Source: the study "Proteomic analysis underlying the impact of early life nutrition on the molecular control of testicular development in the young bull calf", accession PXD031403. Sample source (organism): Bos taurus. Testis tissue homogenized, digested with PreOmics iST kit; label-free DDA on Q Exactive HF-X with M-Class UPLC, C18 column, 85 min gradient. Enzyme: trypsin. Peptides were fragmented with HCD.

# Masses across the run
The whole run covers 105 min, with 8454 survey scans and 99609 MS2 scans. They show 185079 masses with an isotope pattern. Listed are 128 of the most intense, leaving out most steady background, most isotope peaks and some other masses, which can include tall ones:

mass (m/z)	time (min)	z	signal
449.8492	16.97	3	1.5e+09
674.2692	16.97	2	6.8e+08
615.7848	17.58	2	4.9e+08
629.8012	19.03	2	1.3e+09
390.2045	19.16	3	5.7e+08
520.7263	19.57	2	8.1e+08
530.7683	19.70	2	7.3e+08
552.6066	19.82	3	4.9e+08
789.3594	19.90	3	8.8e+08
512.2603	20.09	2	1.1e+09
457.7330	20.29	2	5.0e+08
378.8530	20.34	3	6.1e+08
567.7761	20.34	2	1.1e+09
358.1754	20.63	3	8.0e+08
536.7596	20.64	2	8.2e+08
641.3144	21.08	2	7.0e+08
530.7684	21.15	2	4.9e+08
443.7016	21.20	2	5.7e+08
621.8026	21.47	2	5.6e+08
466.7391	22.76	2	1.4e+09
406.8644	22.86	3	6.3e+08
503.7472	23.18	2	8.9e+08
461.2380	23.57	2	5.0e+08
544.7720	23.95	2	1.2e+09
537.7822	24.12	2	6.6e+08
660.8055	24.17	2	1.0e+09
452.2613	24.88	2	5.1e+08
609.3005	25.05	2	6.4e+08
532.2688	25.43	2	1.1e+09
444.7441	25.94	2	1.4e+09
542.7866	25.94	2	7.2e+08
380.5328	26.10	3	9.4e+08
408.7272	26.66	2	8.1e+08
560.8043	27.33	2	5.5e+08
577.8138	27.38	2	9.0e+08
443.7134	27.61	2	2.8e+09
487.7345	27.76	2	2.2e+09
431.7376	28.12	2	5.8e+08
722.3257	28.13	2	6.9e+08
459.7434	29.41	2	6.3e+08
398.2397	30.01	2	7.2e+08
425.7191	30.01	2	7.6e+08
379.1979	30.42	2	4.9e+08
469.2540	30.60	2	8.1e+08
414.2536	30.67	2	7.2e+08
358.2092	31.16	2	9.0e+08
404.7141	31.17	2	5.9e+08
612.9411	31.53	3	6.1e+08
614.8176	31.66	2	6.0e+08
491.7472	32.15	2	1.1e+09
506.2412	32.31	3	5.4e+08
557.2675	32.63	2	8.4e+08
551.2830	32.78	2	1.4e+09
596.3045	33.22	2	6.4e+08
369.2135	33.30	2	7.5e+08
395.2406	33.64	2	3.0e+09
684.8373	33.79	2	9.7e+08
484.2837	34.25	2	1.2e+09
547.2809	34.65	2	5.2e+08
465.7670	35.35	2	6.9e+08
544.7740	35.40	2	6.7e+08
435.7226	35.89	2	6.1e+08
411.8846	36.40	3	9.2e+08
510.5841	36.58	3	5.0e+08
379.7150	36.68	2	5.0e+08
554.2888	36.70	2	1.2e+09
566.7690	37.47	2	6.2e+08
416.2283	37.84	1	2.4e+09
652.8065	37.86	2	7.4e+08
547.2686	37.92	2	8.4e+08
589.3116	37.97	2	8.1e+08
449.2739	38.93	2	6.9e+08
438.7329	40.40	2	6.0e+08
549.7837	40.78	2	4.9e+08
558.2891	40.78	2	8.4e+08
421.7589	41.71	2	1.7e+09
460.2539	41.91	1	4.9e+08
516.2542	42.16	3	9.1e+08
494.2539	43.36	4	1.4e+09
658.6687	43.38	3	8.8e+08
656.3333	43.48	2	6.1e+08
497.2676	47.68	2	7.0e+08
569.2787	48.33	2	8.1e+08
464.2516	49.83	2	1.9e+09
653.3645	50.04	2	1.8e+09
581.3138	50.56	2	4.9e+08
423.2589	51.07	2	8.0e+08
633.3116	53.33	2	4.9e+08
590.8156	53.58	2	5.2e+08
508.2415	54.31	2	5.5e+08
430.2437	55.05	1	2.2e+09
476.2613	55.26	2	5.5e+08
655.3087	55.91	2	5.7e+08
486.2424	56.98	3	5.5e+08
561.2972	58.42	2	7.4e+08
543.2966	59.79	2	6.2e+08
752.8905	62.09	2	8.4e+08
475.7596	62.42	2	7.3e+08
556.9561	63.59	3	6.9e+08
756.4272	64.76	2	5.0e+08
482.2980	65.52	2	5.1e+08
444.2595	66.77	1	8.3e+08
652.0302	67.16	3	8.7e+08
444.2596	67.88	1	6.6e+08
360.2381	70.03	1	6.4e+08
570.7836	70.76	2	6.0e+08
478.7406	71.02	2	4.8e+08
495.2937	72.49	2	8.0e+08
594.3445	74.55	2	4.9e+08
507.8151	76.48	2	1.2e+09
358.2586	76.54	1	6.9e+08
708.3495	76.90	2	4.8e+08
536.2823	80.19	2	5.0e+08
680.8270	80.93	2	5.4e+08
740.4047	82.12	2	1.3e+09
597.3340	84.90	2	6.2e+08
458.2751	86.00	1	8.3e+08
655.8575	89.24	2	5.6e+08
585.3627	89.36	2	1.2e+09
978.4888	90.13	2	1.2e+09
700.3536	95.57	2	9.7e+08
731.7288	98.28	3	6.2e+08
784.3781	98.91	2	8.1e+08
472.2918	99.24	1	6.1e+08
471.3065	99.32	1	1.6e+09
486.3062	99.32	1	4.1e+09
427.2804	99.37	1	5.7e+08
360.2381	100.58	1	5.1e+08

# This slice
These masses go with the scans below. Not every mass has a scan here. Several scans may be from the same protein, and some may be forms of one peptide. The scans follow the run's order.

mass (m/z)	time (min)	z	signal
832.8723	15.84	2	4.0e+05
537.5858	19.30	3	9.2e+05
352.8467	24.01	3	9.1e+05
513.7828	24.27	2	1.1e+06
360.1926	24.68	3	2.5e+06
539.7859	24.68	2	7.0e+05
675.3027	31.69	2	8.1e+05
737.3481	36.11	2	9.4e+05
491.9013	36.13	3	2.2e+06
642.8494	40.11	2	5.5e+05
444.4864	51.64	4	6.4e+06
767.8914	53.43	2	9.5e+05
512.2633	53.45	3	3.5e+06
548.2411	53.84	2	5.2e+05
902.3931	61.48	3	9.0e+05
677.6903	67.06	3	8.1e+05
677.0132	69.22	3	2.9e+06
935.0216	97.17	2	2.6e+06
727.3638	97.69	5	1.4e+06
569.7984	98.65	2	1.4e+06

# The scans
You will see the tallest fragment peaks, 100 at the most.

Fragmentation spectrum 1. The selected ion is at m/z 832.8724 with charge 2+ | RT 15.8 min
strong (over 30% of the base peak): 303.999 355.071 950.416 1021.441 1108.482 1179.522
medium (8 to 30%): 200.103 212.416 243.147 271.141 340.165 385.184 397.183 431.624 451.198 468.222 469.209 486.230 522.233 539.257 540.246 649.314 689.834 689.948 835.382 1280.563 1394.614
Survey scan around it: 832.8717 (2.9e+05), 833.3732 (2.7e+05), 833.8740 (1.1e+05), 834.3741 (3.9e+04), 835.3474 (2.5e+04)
Proposed peptide: AAGANTASAN(+0.98)GEAGGESTK [99%]
Protein: DnaJ homolog subfamily B member 12 (DNAJB12, Q58DR2)
Fragment annotation: y7 (649.31); y9 (835.38); y10 (950.42); y11 (1021.44); y12 (1108.48); y13 (1179.52); y14 (1280.56); y15 (1394.61); b3 (200.10); b4 (271.14); b5 (385.18); b6 (486.23); b6-H2O (468.22); b6-NH3 (469.21); b7-H2O (539.26); b7-NH3 (540.25); a4 (243.15)

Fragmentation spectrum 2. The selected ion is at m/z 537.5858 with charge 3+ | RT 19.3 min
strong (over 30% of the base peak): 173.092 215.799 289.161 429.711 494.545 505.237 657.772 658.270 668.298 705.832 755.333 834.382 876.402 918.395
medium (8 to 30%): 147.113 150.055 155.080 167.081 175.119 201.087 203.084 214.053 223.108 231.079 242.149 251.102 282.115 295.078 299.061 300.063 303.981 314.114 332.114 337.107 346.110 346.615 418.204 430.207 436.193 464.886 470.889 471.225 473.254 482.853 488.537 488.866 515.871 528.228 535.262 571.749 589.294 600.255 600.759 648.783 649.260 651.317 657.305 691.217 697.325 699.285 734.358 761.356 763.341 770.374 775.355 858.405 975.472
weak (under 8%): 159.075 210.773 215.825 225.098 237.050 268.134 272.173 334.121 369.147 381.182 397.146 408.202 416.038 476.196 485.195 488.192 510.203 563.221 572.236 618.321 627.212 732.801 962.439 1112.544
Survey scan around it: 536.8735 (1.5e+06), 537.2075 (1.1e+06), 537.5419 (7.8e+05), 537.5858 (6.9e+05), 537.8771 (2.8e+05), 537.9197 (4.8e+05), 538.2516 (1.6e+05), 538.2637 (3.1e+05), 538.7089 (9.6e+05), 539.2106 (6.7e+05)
Proposed peptide: AEPSNHVTGEDTTPR [99%]
Protein: FERM and PDZ domain-containing protein 1 (FRMPD1, A0A3Q1MKD5)
Fragment annotation: y1 (175.12); y2 (272.17); y5 (589.29); y7 (775.36); y8 (876.40); y9 (975.47); y12^2+ (657.31); y13^2+ (705.83); y13^3+ (470.89); b2 (201.09); y13-NH3^2+ (697.33); y14-H2O^2+ (761.36); a2 (173.09); internal PSNH (436.19); internal PSNHV (535.26); y13^3+ M+1 (471.23)

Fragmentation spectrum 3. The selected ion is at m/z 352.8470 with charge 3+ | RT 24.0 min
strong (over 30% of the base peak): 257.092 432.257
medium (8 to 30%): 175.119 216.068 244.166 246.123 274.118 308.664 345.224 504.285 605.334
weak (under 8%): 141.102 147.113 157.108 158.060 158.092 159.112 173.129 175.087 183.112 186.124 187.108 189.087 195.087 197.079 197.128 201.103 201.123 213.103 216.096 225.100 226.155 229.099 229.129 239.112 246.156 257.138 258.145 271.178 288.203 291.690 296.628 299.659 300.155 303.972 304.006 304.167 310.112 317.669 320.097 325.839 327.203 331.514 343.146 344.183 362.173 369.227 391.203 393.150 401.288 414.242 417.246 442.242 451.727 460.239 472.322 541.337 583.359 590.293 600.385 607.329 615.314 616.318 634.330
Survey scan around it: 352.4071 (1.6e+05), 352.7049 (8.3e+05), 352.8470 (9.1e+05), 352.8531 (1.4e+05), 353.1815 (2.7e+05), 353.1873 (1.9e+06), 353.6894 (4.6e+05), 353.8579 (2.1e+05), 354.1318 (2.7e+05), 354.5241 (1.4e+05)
Proposed peptide: M(+15.99)DGHQALLR [90%]
Protein: Plexin-B2 (PLXNB2, G3X755)
Fragment annotation: y1 (175.12); y2 (288.20); y3 (401.29); y4 (472.32); y5 (600.39); y6^2+ (369.23); y1-H2O (157.11); y1-NH3 (158.09); y2-NH3 (271.18); y5-NH3 (583.36); b4-CH4SO (393.15); parent-CH4SO^3+ (331.51)

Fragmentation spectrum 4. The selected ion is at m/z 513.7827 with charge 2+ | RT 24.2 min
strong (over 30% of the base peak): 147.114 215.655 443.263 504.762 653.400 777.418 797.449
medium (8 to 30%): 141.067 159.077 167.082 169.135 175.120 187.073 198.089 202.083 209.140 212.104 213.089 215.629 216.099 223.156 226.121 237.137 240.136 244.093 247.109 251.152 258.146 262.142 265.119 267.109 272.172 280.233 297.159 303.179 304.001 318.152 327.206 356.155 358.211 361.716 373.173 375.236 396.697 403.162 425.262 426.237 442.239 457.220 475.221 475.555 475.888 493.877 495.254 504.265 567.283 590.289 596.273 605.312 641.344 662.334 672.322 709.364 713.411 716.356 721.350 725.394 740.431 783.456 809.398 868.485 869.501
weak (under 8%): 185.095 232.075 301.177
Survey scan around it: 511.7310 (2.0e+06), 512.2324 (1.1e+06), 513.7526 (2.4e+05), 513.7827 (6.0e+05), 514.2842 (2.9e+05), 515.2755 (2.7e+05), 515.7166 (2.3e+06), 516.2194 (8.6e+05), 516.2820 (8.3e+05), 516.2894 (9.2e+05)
Proposed peptide: ASAGSPLPAQK [99%]
Protein: Tuberin (TSC2, A0A3Q1MMP5)
Fragment annotation: y1 (147.11); y4 (443.26); y6 (653.40); y6^2+ (327.21); y7 (740.43); y8 (797.45); y9 (868.49); b2 (159.08); y2-NH3 (258.15); y4-NH3 (426.24); y7-H2O^2+ (361.72); b2-H2O (141.07); b3-H2O (212.10); b5-H2O (356.16); internal SAG-H2O (198.09); internal SAG (216.10); internal PAQ (297.16)

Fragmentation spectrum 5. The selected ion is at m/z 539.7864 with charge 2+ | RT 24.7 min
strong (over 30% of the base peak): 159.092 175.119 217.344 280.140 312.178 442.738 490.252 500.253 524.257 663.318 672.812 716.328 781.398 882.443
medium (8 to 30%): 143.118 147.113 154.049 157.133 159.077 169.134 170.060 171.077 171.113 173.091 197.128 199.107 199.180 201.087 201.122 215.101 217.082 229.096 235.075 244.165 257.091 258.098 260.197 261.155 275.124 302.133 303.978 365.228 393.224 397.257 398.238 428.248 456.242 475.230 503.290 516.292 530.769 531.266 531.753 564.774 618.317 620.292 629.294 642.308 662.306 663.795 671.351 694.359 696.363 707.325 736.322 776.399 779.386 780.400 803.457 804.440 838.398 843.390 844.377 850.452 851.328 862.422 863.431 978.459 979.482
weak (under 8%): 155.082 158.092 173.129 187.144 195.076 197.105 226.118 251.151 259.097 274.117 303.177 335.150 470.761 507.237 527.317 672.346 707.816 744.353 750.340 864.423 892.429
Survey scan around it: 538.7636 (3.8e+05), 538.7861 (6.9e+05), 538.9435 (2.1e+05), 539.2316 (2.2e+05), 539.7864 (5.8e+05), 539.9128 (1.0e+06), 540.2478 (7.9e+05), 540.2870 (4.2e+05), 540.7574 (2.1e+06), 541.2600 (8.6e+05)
Proposed peptide: VPTSGIPDHR [99%]
Protein: Mitochondrial antiviral-signaling protein (MAVS, A0A3Q1MIH6)
Fragment annotation: y1 (175.12); y2 (312.18); y4 (524.26); y6 (694.36); y7 (781.40); y8 (882.44); y9^2+ (490.25); b2 (197.13); y1-NH3 (158.09); a2 (169.13)

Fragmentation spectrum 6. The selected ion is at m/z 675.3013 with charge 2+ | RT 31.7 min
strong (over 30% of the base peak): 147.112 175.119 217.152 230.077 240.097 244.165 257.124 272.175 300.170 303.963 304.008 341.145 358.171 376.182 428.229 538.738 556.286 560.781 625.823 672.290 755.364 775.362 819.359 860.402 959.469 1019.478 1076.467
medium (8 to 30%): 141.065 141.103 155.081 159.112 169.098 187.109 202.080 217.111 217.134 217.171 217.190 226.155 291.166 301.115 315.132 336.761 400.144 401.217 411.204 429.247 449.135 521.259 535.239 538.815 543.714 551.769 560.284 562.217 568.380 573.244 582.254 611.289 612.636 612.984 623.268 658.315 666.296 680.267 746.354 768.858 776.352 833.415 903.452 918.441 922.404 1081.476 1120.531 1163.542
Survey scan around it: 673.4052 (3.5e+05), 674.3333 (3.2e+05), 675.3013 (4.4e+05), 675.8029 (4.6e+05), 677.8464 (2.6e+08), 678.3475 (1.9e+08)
Proposed peptide: NDTSLFHDESGK [99%]
Protein: FERM and PDZ domain-containing protein 1 (FRMPD1, A0A3Q1MKD5)
Fragment annotation: y1 (147.11); y3 (291.17); y5 (535.24); y6 (672.29); y7 (819.36); y9 (1019.48); y10 (1120.53); b2 (230.08); y2-NH3 (187.11); y10-H2O^2+ (551.77); b4-H2O (400.14); a2 (202.08); parent-H2O^2+ (666.30)

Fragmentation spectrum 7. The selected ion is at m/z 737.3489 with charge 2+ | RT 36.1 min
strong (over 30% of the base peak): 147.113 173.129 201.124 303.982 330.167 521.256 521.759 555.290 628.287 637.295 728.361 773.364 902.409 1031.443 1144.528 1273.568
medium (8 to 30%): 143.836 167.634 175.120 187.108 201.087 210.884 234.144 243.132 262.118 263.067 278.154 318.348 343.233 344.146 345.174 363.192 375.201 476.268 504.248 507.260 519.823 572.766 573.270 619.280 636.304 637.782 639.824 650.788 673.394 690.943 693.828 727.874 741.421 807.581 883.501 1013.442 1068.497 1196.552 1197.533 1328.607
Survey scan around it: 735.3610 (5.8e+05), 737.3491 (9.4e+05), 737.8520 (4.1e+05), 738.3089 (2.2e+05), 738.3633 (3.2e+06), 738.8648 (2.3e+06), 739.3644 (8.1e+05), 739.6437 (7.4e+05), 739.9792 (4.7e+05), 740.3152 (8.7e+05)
Proposed peptide: SLELEEHETQMK [99%]
Protein: General transcription factor 3C polypeptide 6 (GTF3C6, A0AAA9S5P6)
Fragment annotation: y1 (147.11); y2 (278.15); y4 (507.26); y5 (636.30); y6 (773.36); y7 (902.41); y8 (1031.44); y9 (1144.53); y9^2+ (572.77); y10 (1273.57); y10^2+ (637.30); y11^2+ (693.83); b2 (201.12); b3 (330.17); b9 (1068.50); b10 (1196.55); y5-NH3 (619.28); y8-H2O (1013.44); y10-H2O^2+ (628.29); a2 (173.13); internal LE (243.13); y9^2+ M+1 (573.27)

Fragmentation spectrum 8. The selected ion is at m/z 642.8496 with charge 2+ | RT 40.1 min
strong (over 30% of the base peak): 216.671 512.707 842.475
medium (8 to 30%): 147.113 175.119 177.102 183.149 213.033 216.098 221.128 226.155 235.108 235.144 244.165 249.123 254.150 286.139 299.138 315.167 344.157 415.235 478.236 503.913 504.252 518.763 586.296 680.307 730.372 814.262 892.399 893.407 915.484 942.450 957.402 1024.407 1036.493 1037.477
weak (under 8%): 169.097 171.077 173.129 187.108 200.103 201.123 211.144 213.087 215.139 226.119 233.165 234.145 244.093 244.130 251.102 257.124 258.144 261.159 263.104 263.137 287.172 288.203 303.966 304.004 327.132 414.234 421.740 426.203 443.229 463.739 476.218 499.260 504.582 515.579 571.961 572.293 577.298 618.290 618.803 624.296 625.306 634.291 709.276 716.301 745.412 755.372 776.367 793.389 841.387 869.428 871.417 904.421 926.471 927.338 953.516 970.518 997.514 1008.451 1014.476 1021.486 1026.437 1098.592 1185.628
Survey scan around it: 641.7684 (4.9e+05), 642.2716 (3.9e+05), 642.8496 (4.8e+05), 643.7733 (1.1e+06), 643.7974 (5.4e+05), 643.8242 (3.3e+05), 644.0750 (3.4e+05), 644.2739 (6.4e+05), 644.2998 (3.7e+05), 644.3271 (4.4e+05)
Proposed peptide: VSGAQPQISEIR [99%]
Protein: Rho GTPase activating protein 4 (ARHGAP4, A0A3Q1MFN1)
Fragment annotation: y1 (175.12); y2 (288.20); y6 (745.41); y7 (842.48); y7^2+ (421.74); y10 (1098.59); y11 (1185.63); b2 (187.11); b3 (244.13); b4 (315.17); b5 (443.23); y8-NH3 (953.52); b2-H2O (169.10); b3-H2O (226.12); b5-NH3 (426.20); a4 (287.17)

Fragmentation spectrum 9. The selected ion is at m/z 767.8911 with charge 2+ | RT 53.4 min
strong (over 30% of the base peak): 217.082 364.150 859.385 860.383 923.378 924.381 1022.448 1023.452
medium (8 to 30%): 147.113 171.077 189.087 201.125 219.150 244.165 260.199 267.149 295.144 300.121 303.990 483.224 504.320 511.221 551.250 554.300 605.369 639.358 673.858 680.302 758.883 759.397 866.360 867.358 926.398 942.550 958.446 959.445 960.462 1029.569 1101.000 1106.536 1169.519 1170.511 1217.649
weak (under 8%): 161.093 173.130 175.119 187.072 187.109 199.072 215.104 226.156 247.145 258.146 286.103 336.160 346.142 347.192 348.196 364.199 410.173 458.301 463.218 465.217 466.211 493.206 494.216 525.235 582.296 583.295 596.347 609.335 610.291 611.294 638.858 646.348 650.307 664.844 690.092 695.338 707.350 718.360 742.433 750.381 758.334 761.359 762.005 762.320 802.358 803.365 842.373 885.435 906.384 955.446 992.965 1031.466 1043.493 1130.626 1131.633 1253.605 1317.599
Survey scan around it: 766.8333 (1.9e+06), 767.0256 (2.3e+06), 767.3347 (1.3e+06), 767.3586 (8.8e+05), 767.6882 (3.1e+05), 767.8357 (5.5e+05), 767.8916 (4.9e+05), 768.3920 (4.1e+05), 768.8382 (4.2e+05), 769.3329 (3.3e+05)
Proposed peptide: TSESTSSLHTPFLK [90%]
Protein: Proteasome assembly chaperone 1 (PSMG1, Q0P5F2)
Fragment annotation: y1 (147.11); y2 (260.20); y4 (504.32); y5 (605.37); y6 (742.43); y8 (942.55); y9 (1029.57); y10 (1130.63); y11 (1217.65); y11^2+ (609.34); y12^2+ (673.86); b2 (189.09); b10 (1031.47); y12-H2O^2+ (664.84); b2-H2O (171.08); b3-H2O (300.12); a2 (161.09); parent-H2O^2+ (758.88); y10 M+1 (1131.63)
Probably mixed in: TDFFVGGEEGM(+15.99)AEK/2 at m/z 766.83, with b2 (217.08); y3 (347.19); b3 (364.15); b4 (511.22); y5 (551.25); b5 (610.29); y8 (866.36); y9 (923.38); y10 (1022.45); y11 (1169.52)

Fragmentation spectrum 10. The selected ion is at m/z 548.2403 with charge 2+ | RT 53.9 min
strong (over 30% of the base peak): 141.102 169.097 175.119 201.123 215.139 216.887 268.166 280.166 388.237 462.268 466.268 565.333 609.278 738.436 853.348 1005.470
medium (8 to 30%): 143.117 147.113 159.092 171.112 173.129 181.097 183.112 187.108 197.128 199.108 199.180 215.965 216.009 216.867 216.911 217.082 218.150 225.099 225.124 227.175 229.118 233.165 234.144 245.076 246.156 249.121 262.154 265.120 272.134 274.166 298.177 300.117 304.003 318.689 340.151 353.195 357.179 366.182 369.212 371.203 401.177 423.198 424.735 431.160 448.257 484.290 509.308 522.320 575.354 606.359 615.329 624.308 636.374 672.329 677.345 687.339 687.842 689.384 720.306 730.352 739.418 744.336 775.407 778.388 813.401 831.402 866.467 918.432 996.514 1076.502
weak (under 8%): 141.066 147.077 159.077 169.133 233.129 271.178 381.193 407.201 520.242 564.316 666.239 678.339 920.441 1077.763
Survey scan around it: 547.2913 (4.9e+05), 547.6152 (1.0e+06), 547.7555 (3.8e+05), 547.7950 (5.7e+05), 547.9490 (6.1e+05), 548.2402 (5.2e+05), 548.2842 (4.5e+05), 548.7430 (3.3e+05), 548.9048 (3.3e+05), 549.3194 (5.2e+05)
Proposed peptide: unassigned

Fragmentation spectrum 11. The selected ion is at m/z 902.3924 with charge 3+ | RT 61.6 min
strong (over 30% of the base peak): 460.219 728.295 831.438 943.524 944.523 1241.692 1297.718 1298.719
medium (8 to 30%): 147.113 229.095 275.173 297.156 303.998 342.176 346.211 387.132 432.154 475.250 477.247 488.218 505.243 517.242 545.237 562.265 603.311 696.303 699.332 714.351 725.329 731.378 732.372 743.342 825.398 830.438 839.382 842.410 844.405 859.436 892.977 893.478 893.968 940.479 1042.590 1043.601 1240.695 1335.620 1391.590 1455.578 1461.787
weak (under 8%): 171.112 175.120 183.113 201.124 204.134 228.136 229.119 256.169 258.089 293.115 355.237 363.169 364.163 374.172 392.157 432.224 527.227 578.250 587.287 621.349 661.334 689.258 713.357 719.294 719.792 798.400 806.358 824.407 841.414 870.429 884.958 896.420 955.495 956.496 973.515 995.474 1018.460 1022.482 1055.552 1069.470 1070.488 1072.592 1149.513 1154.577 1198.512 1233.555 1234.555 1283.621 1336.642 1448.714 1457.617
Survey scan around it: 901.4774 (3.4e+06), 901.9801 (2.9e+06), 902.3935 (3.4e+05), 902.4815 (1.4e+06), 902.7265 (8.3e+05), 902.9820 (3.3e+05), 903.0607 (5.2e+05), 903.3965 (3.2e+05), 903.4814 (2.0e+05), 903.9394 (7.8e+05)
Proposed peptide: EVYEGEVTELTPC(+57.02)ETENPM(+15.99)GGYGK [90%]
Protein: RuvB-like helicase (RUVBL1, A0AAA9S0V6)
Fragment annotation: y1 (147.11); y2 (204.13); y7 (725.33); y7^2+ (363.17); y8 (839.38); y10 (1069.47); y11 (1198.51); y13 (1455.58); y13^2+ (728.30); b2 (229.12); b5 (578.25); b7 (806.36); b10 (1149.51); y7-CH4SO (661.33); y13-CH4SO (1391.59); y13-CH4SO^2+ (696.30); y13-H2O^2+ (719.29); y13-NH3^2+ (719.79); b3-H2O (374.17); a2 (201.12)
Probably mixed in: LGGNYGPTVLVQQEAQK/2 at m/z 901.48, with b2 (171.11); b3 (228.14); y2 (275.17); b4 (342.18); y3 (346.21); y4 (475.25); b5 (505.24); b6 (562.27); y5 (603.31); y7 (830.44); b9 (859.44); y8 (943.52); y9 (1042.59); y11 (1240.70); y12 (1297.72)

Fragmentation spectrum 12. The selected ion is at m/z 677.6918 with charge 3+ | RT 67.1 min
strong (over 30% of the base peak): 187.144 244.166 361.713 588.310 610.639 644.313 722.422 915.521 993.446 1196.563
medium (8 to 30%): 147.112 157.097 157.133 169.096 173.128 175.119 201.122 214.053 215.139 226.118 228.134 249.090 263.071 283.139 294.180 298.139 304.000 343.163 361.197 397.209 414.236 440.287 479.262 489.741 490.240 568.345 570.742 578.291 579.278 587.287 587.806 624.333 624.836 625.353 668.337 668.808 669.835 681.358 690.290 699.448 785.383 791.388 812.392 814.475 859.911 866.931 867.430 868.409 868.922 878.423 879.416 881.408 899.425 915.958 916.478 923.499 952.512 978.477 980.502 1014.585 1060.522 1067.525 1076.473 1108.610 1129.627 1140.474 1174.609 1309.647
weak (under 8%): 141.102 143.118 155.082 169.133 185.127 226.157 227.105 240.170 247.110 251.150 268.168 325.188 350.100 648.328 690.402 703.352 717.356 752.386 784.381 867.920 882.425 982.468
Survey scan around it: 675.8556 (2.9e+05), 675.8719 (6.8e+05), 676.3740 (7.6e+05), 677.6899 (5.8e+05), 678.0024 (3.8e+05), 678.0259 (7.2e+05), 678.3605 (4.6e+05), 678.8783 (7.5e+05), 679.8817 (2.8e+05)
Proposed peptide: TLESHLMSPAEIPGQPVPK [99%]
Protein: Eukaryotic translation initiation factor 4E nuclear import factor 1 (EIF4ENIF1, E1BG99)
Fragment annotation: y1 (147.11); y2 (244.17); y4 (440.29); y5 (568.35); y7 (722.42); y7^2+ (361.71); b2 (215.14); b6 (681.36); b7 (812.39); b8 (899.43); b10 (1067.53); b11 (1196.56); b12 (1309.65); y2-H2O (226.16); b9-H2O (978.48); b9-H2O^2+ (489.74); a2 (187.14); internal IPG (268.17); internal PGQ (283.14); internal PVP (294.18); internal PAE (298.14); internal QPV (325.19); internal EIPG (397.21); internal PGQPV (479.26)
Probably mixed in: TLM(+15.99)DSFGPEWR/2 at m/z 677.81, with y1 (175.12); y2 (361.20); y3 (490.24); y5 (644.31); y6 (791.39); y8 (993.45); y9 (1140.47)

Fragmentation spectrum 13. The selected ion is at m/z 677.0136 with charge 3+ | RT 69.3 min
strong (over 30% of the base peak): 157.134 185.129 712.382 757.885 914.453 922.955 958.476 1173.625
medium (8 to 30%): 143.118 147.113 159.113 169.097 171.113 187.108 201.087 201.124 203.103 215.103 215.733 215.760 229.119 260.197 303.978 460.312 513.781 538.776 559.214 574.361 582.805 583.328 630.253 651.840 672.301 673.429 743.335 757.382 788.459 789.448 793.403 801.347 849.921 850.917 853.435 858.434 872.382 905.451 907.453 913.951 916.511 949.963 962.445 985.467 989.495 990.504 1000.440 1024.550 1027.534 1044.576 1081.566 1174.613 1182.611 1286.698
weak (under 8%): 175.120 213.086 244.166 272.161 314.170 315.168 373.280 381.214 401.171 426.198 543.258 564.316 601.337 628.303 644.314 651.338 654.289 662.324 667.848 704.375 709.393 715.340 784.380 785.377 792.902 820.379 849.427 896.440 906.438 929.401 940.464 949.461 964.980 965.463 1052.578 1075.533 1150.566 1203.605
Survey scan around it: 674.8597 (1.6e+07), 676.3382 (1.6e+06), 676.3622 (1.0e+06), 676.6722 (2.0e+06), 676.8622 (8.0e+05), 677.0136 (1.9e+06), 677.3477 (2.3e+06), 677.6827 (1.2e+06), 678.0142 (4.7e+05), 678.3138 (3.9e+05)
Proposed peptide: IAEEYHLEQQDVNSLLK [99%]
Protein: NADH dehydrogenase [ubiquinone] 1 alpha subcomplex assembly factor 4 (NDUFAF4, A4FUH5)
Fragment annotation: y1 (147.11); y2 (260.20); y3 (373.28); y4 (460.31); y5 (574.36); y6 (673.43); y7 (788.46); y8 (916.51); y9 (1044.58); y10 (1173.63); y11 (1286.70); y12^2+ (712.38); y14^2+ (858.43); y15^2+ (922.96); y16^2+ (958.48); b2 (185.13); b3 (314.17); b6 (743.34); b8 (985.47); b13^2+ (785.38); y9-NH3 (1027.53); y9-H2O^2+ (513.78); y14-H2O^2+ (849.43); y14-NH3^2+ (849.92); y15-H2O^2+ (913.95); y15-NH3^2+ (914.45); y16-H2O^2+ (949.46); y16-NH3^2+ (949.96); b14-NH3^2+ (820.38); a2 (157.13); a6 (715.34); internal DV-CO (187.11); internal AE (201.09); internal SL (201.12); internal DV (215.10); internal NSL (315.17); internal EYHL (543.26); internal EEYH (559.21)

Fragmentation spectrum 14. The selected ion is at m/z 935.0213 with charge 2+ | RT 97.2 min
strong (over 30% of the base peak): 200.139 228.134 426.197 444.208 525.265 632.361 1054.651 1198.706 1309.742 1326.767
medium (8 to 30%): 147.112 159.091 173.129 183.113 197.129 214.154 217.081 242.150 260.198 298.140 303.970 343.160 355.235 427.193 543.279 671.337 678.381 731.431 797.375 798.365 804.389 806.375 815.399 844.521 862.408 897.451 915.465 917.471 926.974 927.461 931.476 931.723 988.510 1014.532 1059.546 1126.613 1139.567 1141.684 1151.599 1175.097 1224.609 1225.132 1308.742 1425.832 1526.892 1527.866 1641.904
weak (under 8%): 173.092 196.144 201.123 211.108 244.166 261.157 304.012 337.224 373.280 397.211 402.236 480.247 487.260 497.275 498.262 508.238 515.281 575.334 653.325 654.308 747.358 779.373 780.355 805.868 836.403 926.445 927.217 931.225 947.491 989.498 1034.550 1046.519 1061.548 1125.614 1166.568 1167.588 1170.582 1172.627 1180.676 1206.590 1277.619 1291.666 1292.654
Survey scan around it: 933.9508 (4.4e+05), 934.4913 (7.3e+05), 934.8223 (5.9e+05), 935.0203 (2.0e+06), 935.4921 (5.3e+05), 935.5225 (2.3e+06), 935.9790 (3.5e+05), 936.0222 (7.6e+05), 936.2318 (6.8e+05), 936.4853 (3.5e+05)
Proposed peptide: NLDTVQGSPLLVGSDLLK [99%]
Protein: Plexin-B2 (PLXNB2, G3X755)
Fragment annotation: y1 (147.11); y2 (260.20); y3 (373.28); y5 (575.33); y6 (632.36); y7 (731.43); y8 (844.52); y10 (1054.65); y11 (1141.68); y12 (1198.71); y13 (1326.77); y14 (1425.83); y15 (1526.89); y16 (1641.90); b2 (228.13); b3 (343.16); b4 (444.21); b5 (543.28); b6 (671.34); b8 (815.40); y13-H2O (1308.74); y13-NH3 (1309.74); b2-NH3 (211.11); b4-H2O (426.20); b5-H2O (525.27); b6-H2O (653.33); b6-NH3 (654.31); b8-H2O (797.38); b8-NH3 (798.37); a2 (200.14); a5 (515.28); internal TV-CO (173.13); internal TV-H2O (183.11); internal TV (201.12); internal DT (217.08)

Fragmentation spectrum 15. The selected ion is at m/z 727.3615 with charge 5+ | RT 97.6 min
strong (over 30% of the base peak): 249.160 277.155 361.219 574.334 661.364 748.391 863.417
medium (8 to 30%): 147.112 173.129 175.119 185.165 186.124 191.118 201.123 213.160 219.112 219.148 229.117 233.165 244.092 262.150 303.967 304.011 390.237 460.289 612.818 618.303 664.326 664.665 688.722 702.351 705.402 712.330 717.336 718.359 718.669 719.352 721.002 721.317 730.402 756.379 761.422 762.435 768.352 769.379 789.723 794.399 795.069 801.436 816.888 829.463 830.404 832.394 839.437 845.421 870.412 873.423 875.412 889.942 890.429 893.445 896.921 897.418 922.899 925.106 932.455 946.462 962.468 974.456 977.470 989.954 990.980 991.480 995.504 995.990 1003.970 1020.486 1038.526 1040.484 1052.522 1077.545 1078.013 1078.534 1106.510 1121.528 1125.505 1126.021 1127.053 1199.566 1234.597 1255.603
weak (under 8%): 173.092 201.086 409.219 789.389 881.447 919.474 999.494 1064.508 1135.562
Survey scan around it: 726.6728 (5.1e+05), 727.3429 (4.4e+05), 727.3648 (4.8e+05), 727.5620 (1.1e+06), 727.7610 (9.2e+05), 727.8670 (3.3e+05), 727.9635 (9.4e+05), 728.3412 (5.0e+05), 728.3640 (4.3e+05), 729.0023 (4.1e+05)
Proposed peptide: LYLVFPHDSSALSSSFHHLQLFDQDSSNVVSR [90%]
Protein: TBC1 domain family member 17 (TBC1D17, F1N196)
Fragment annotation: y1 (175.12); y2 (262.15); y3 (361.22); y4 (460.29); y5 (574.33); y6 (661.36); y7 (748.39); y8 (863.42); y9 (991.48); y10 (1106.51); b2 (277.16); b3 (390.24); b20^3+ (756.38); b23^3+ (881.45); b25^3+ (962.47); b27^3+ (1020.49); y8-H2O (845.42); y9-NH3 (974.46); y16-H2O^2+ (932.46); a2 (249.16)

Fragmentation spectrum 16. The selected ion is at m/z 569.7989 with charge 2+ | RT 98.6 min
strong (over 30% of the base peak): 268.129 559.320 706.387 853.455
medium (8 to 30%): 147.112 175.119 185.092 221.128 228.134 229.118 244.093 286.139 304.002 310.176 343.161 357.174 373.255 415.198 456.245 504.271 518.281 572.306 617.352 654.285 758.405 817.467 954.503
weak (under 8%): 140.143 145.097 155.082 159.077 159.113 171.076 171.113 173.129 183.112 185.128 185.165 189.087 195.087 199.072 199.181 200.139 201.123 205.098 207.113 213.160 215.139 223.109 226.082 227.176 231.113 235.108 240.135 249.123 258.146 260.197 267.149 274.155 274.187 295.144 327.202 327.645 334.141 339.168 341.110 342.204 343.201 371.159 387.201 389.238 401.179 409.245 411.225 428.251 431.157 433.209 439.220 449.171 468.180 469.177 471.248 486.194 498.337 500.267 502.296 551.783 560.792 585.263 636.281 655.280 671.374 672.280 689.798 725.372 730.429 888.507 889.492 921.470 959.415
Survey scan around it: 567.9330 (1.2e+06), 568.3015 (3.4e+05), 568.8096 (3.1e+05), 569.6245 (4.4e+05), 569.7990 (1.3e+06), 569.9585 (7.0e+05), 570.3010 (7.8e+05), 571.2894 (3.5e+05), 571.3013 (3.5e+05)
Proposed peptide: (+42.01)-AATFFGEVVR [99%]
Protein: Proteasome assembly chaperone 1 (PSMG1, Q0P5F2)
Fragment annotation: y1 (175.12); y2 (274.19); y3 (373.26); y4 (502.30); y5 (559.32); y6 (706.39); y7 (853.46); y8 (954.50); b2 (185.09); b3 (286.14); b4 (433.21); y9-H2O^2+ (504.27); b3-H2O (268.13); b4-H2O (415.20); a3 (258.15); parent-H2O^2+ (560.79); internal EV-CO (201.12); internal FG (205.10); internal TF-CO (221.13); internal EV (229.12); internal TF-H2O (231.11); internal TF (249.12); internal FF-CO (267.15); internal FF (295.14); internal FGE (334.14)

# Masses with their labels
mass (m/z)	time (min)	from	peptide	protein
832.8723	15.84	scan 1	AAGANTASAN(+0.98)GEAGGESTK	DNAJB12
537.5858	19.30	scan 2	AEPSNHVTGEDTTPR	FRMPD1
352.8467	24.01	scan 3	M(+15.99)DGHQALLR	PLXNB2
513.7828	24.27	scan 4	ASAGSPLPAQK	TSC2
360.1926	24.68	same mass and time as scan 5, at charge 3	VPTSGIPDHR	MAVS
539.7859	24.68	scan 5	VPTSGIPDHR	MAVS
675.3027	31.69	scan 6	NDTSLFHDESGK	FRMPD1
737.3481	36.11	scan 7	SLELEEHETQMK	GTF3C6
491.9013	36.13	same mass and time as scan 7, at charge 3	SLELEEHETQMK	GTF3C6
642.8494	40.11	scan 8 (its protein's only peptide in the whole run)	VSGAQPQISEIR	ARHGAP4 (rests on one peptide)
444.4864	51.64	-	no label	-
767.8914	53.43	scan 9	TSESTSSLHTPFLK	PSMG1
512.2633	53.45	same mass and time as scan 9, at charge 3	TSESTSSLHTPFLK	PSMG1
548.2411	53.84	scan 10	no label	-
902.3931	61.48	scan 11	EVYEGEVTELTPC(+57.02)ETENPM(+15.99)GGYGK	RUVBL1
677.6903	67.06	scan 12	TLESHLMSPAEIPGQPVPK	EIF4ENIF1
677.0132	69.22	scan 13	IAEEYHLEQQDVNSLLK	NDUFAF4
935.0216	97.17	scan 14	NLDTVQGSPLLVGSDLLK	PLXNB2
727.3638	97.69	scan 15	LYLVFPHDSSALSSSFHHLQLFDQDSSNVVSR	TBC1D17
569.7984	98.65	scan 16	(+42.01)-AATFFGEVVR	PSMG1

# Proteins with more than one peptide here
- Scans 2 and 6: 2 peptides of FERM and PDZ domain-containing protein 1 (FRMPD1, A0A3Q1MKD5). These scans cover residues 1129-1140 and 1237-1251 of its 1587 residues.
- Scans 3 and 14: 2 peptides of Plexin-B2 (PLXNB2, G3X755). These scans cover residues 790-807 and 1175-1183 of its 1938 residues.
- Scans 9 and 16: 2 peptides of Proteasome assembly chaperone 1 (PSMG1, Q0P5F2). These scans cover residues 2-11 and 177-190 of its 288 residues.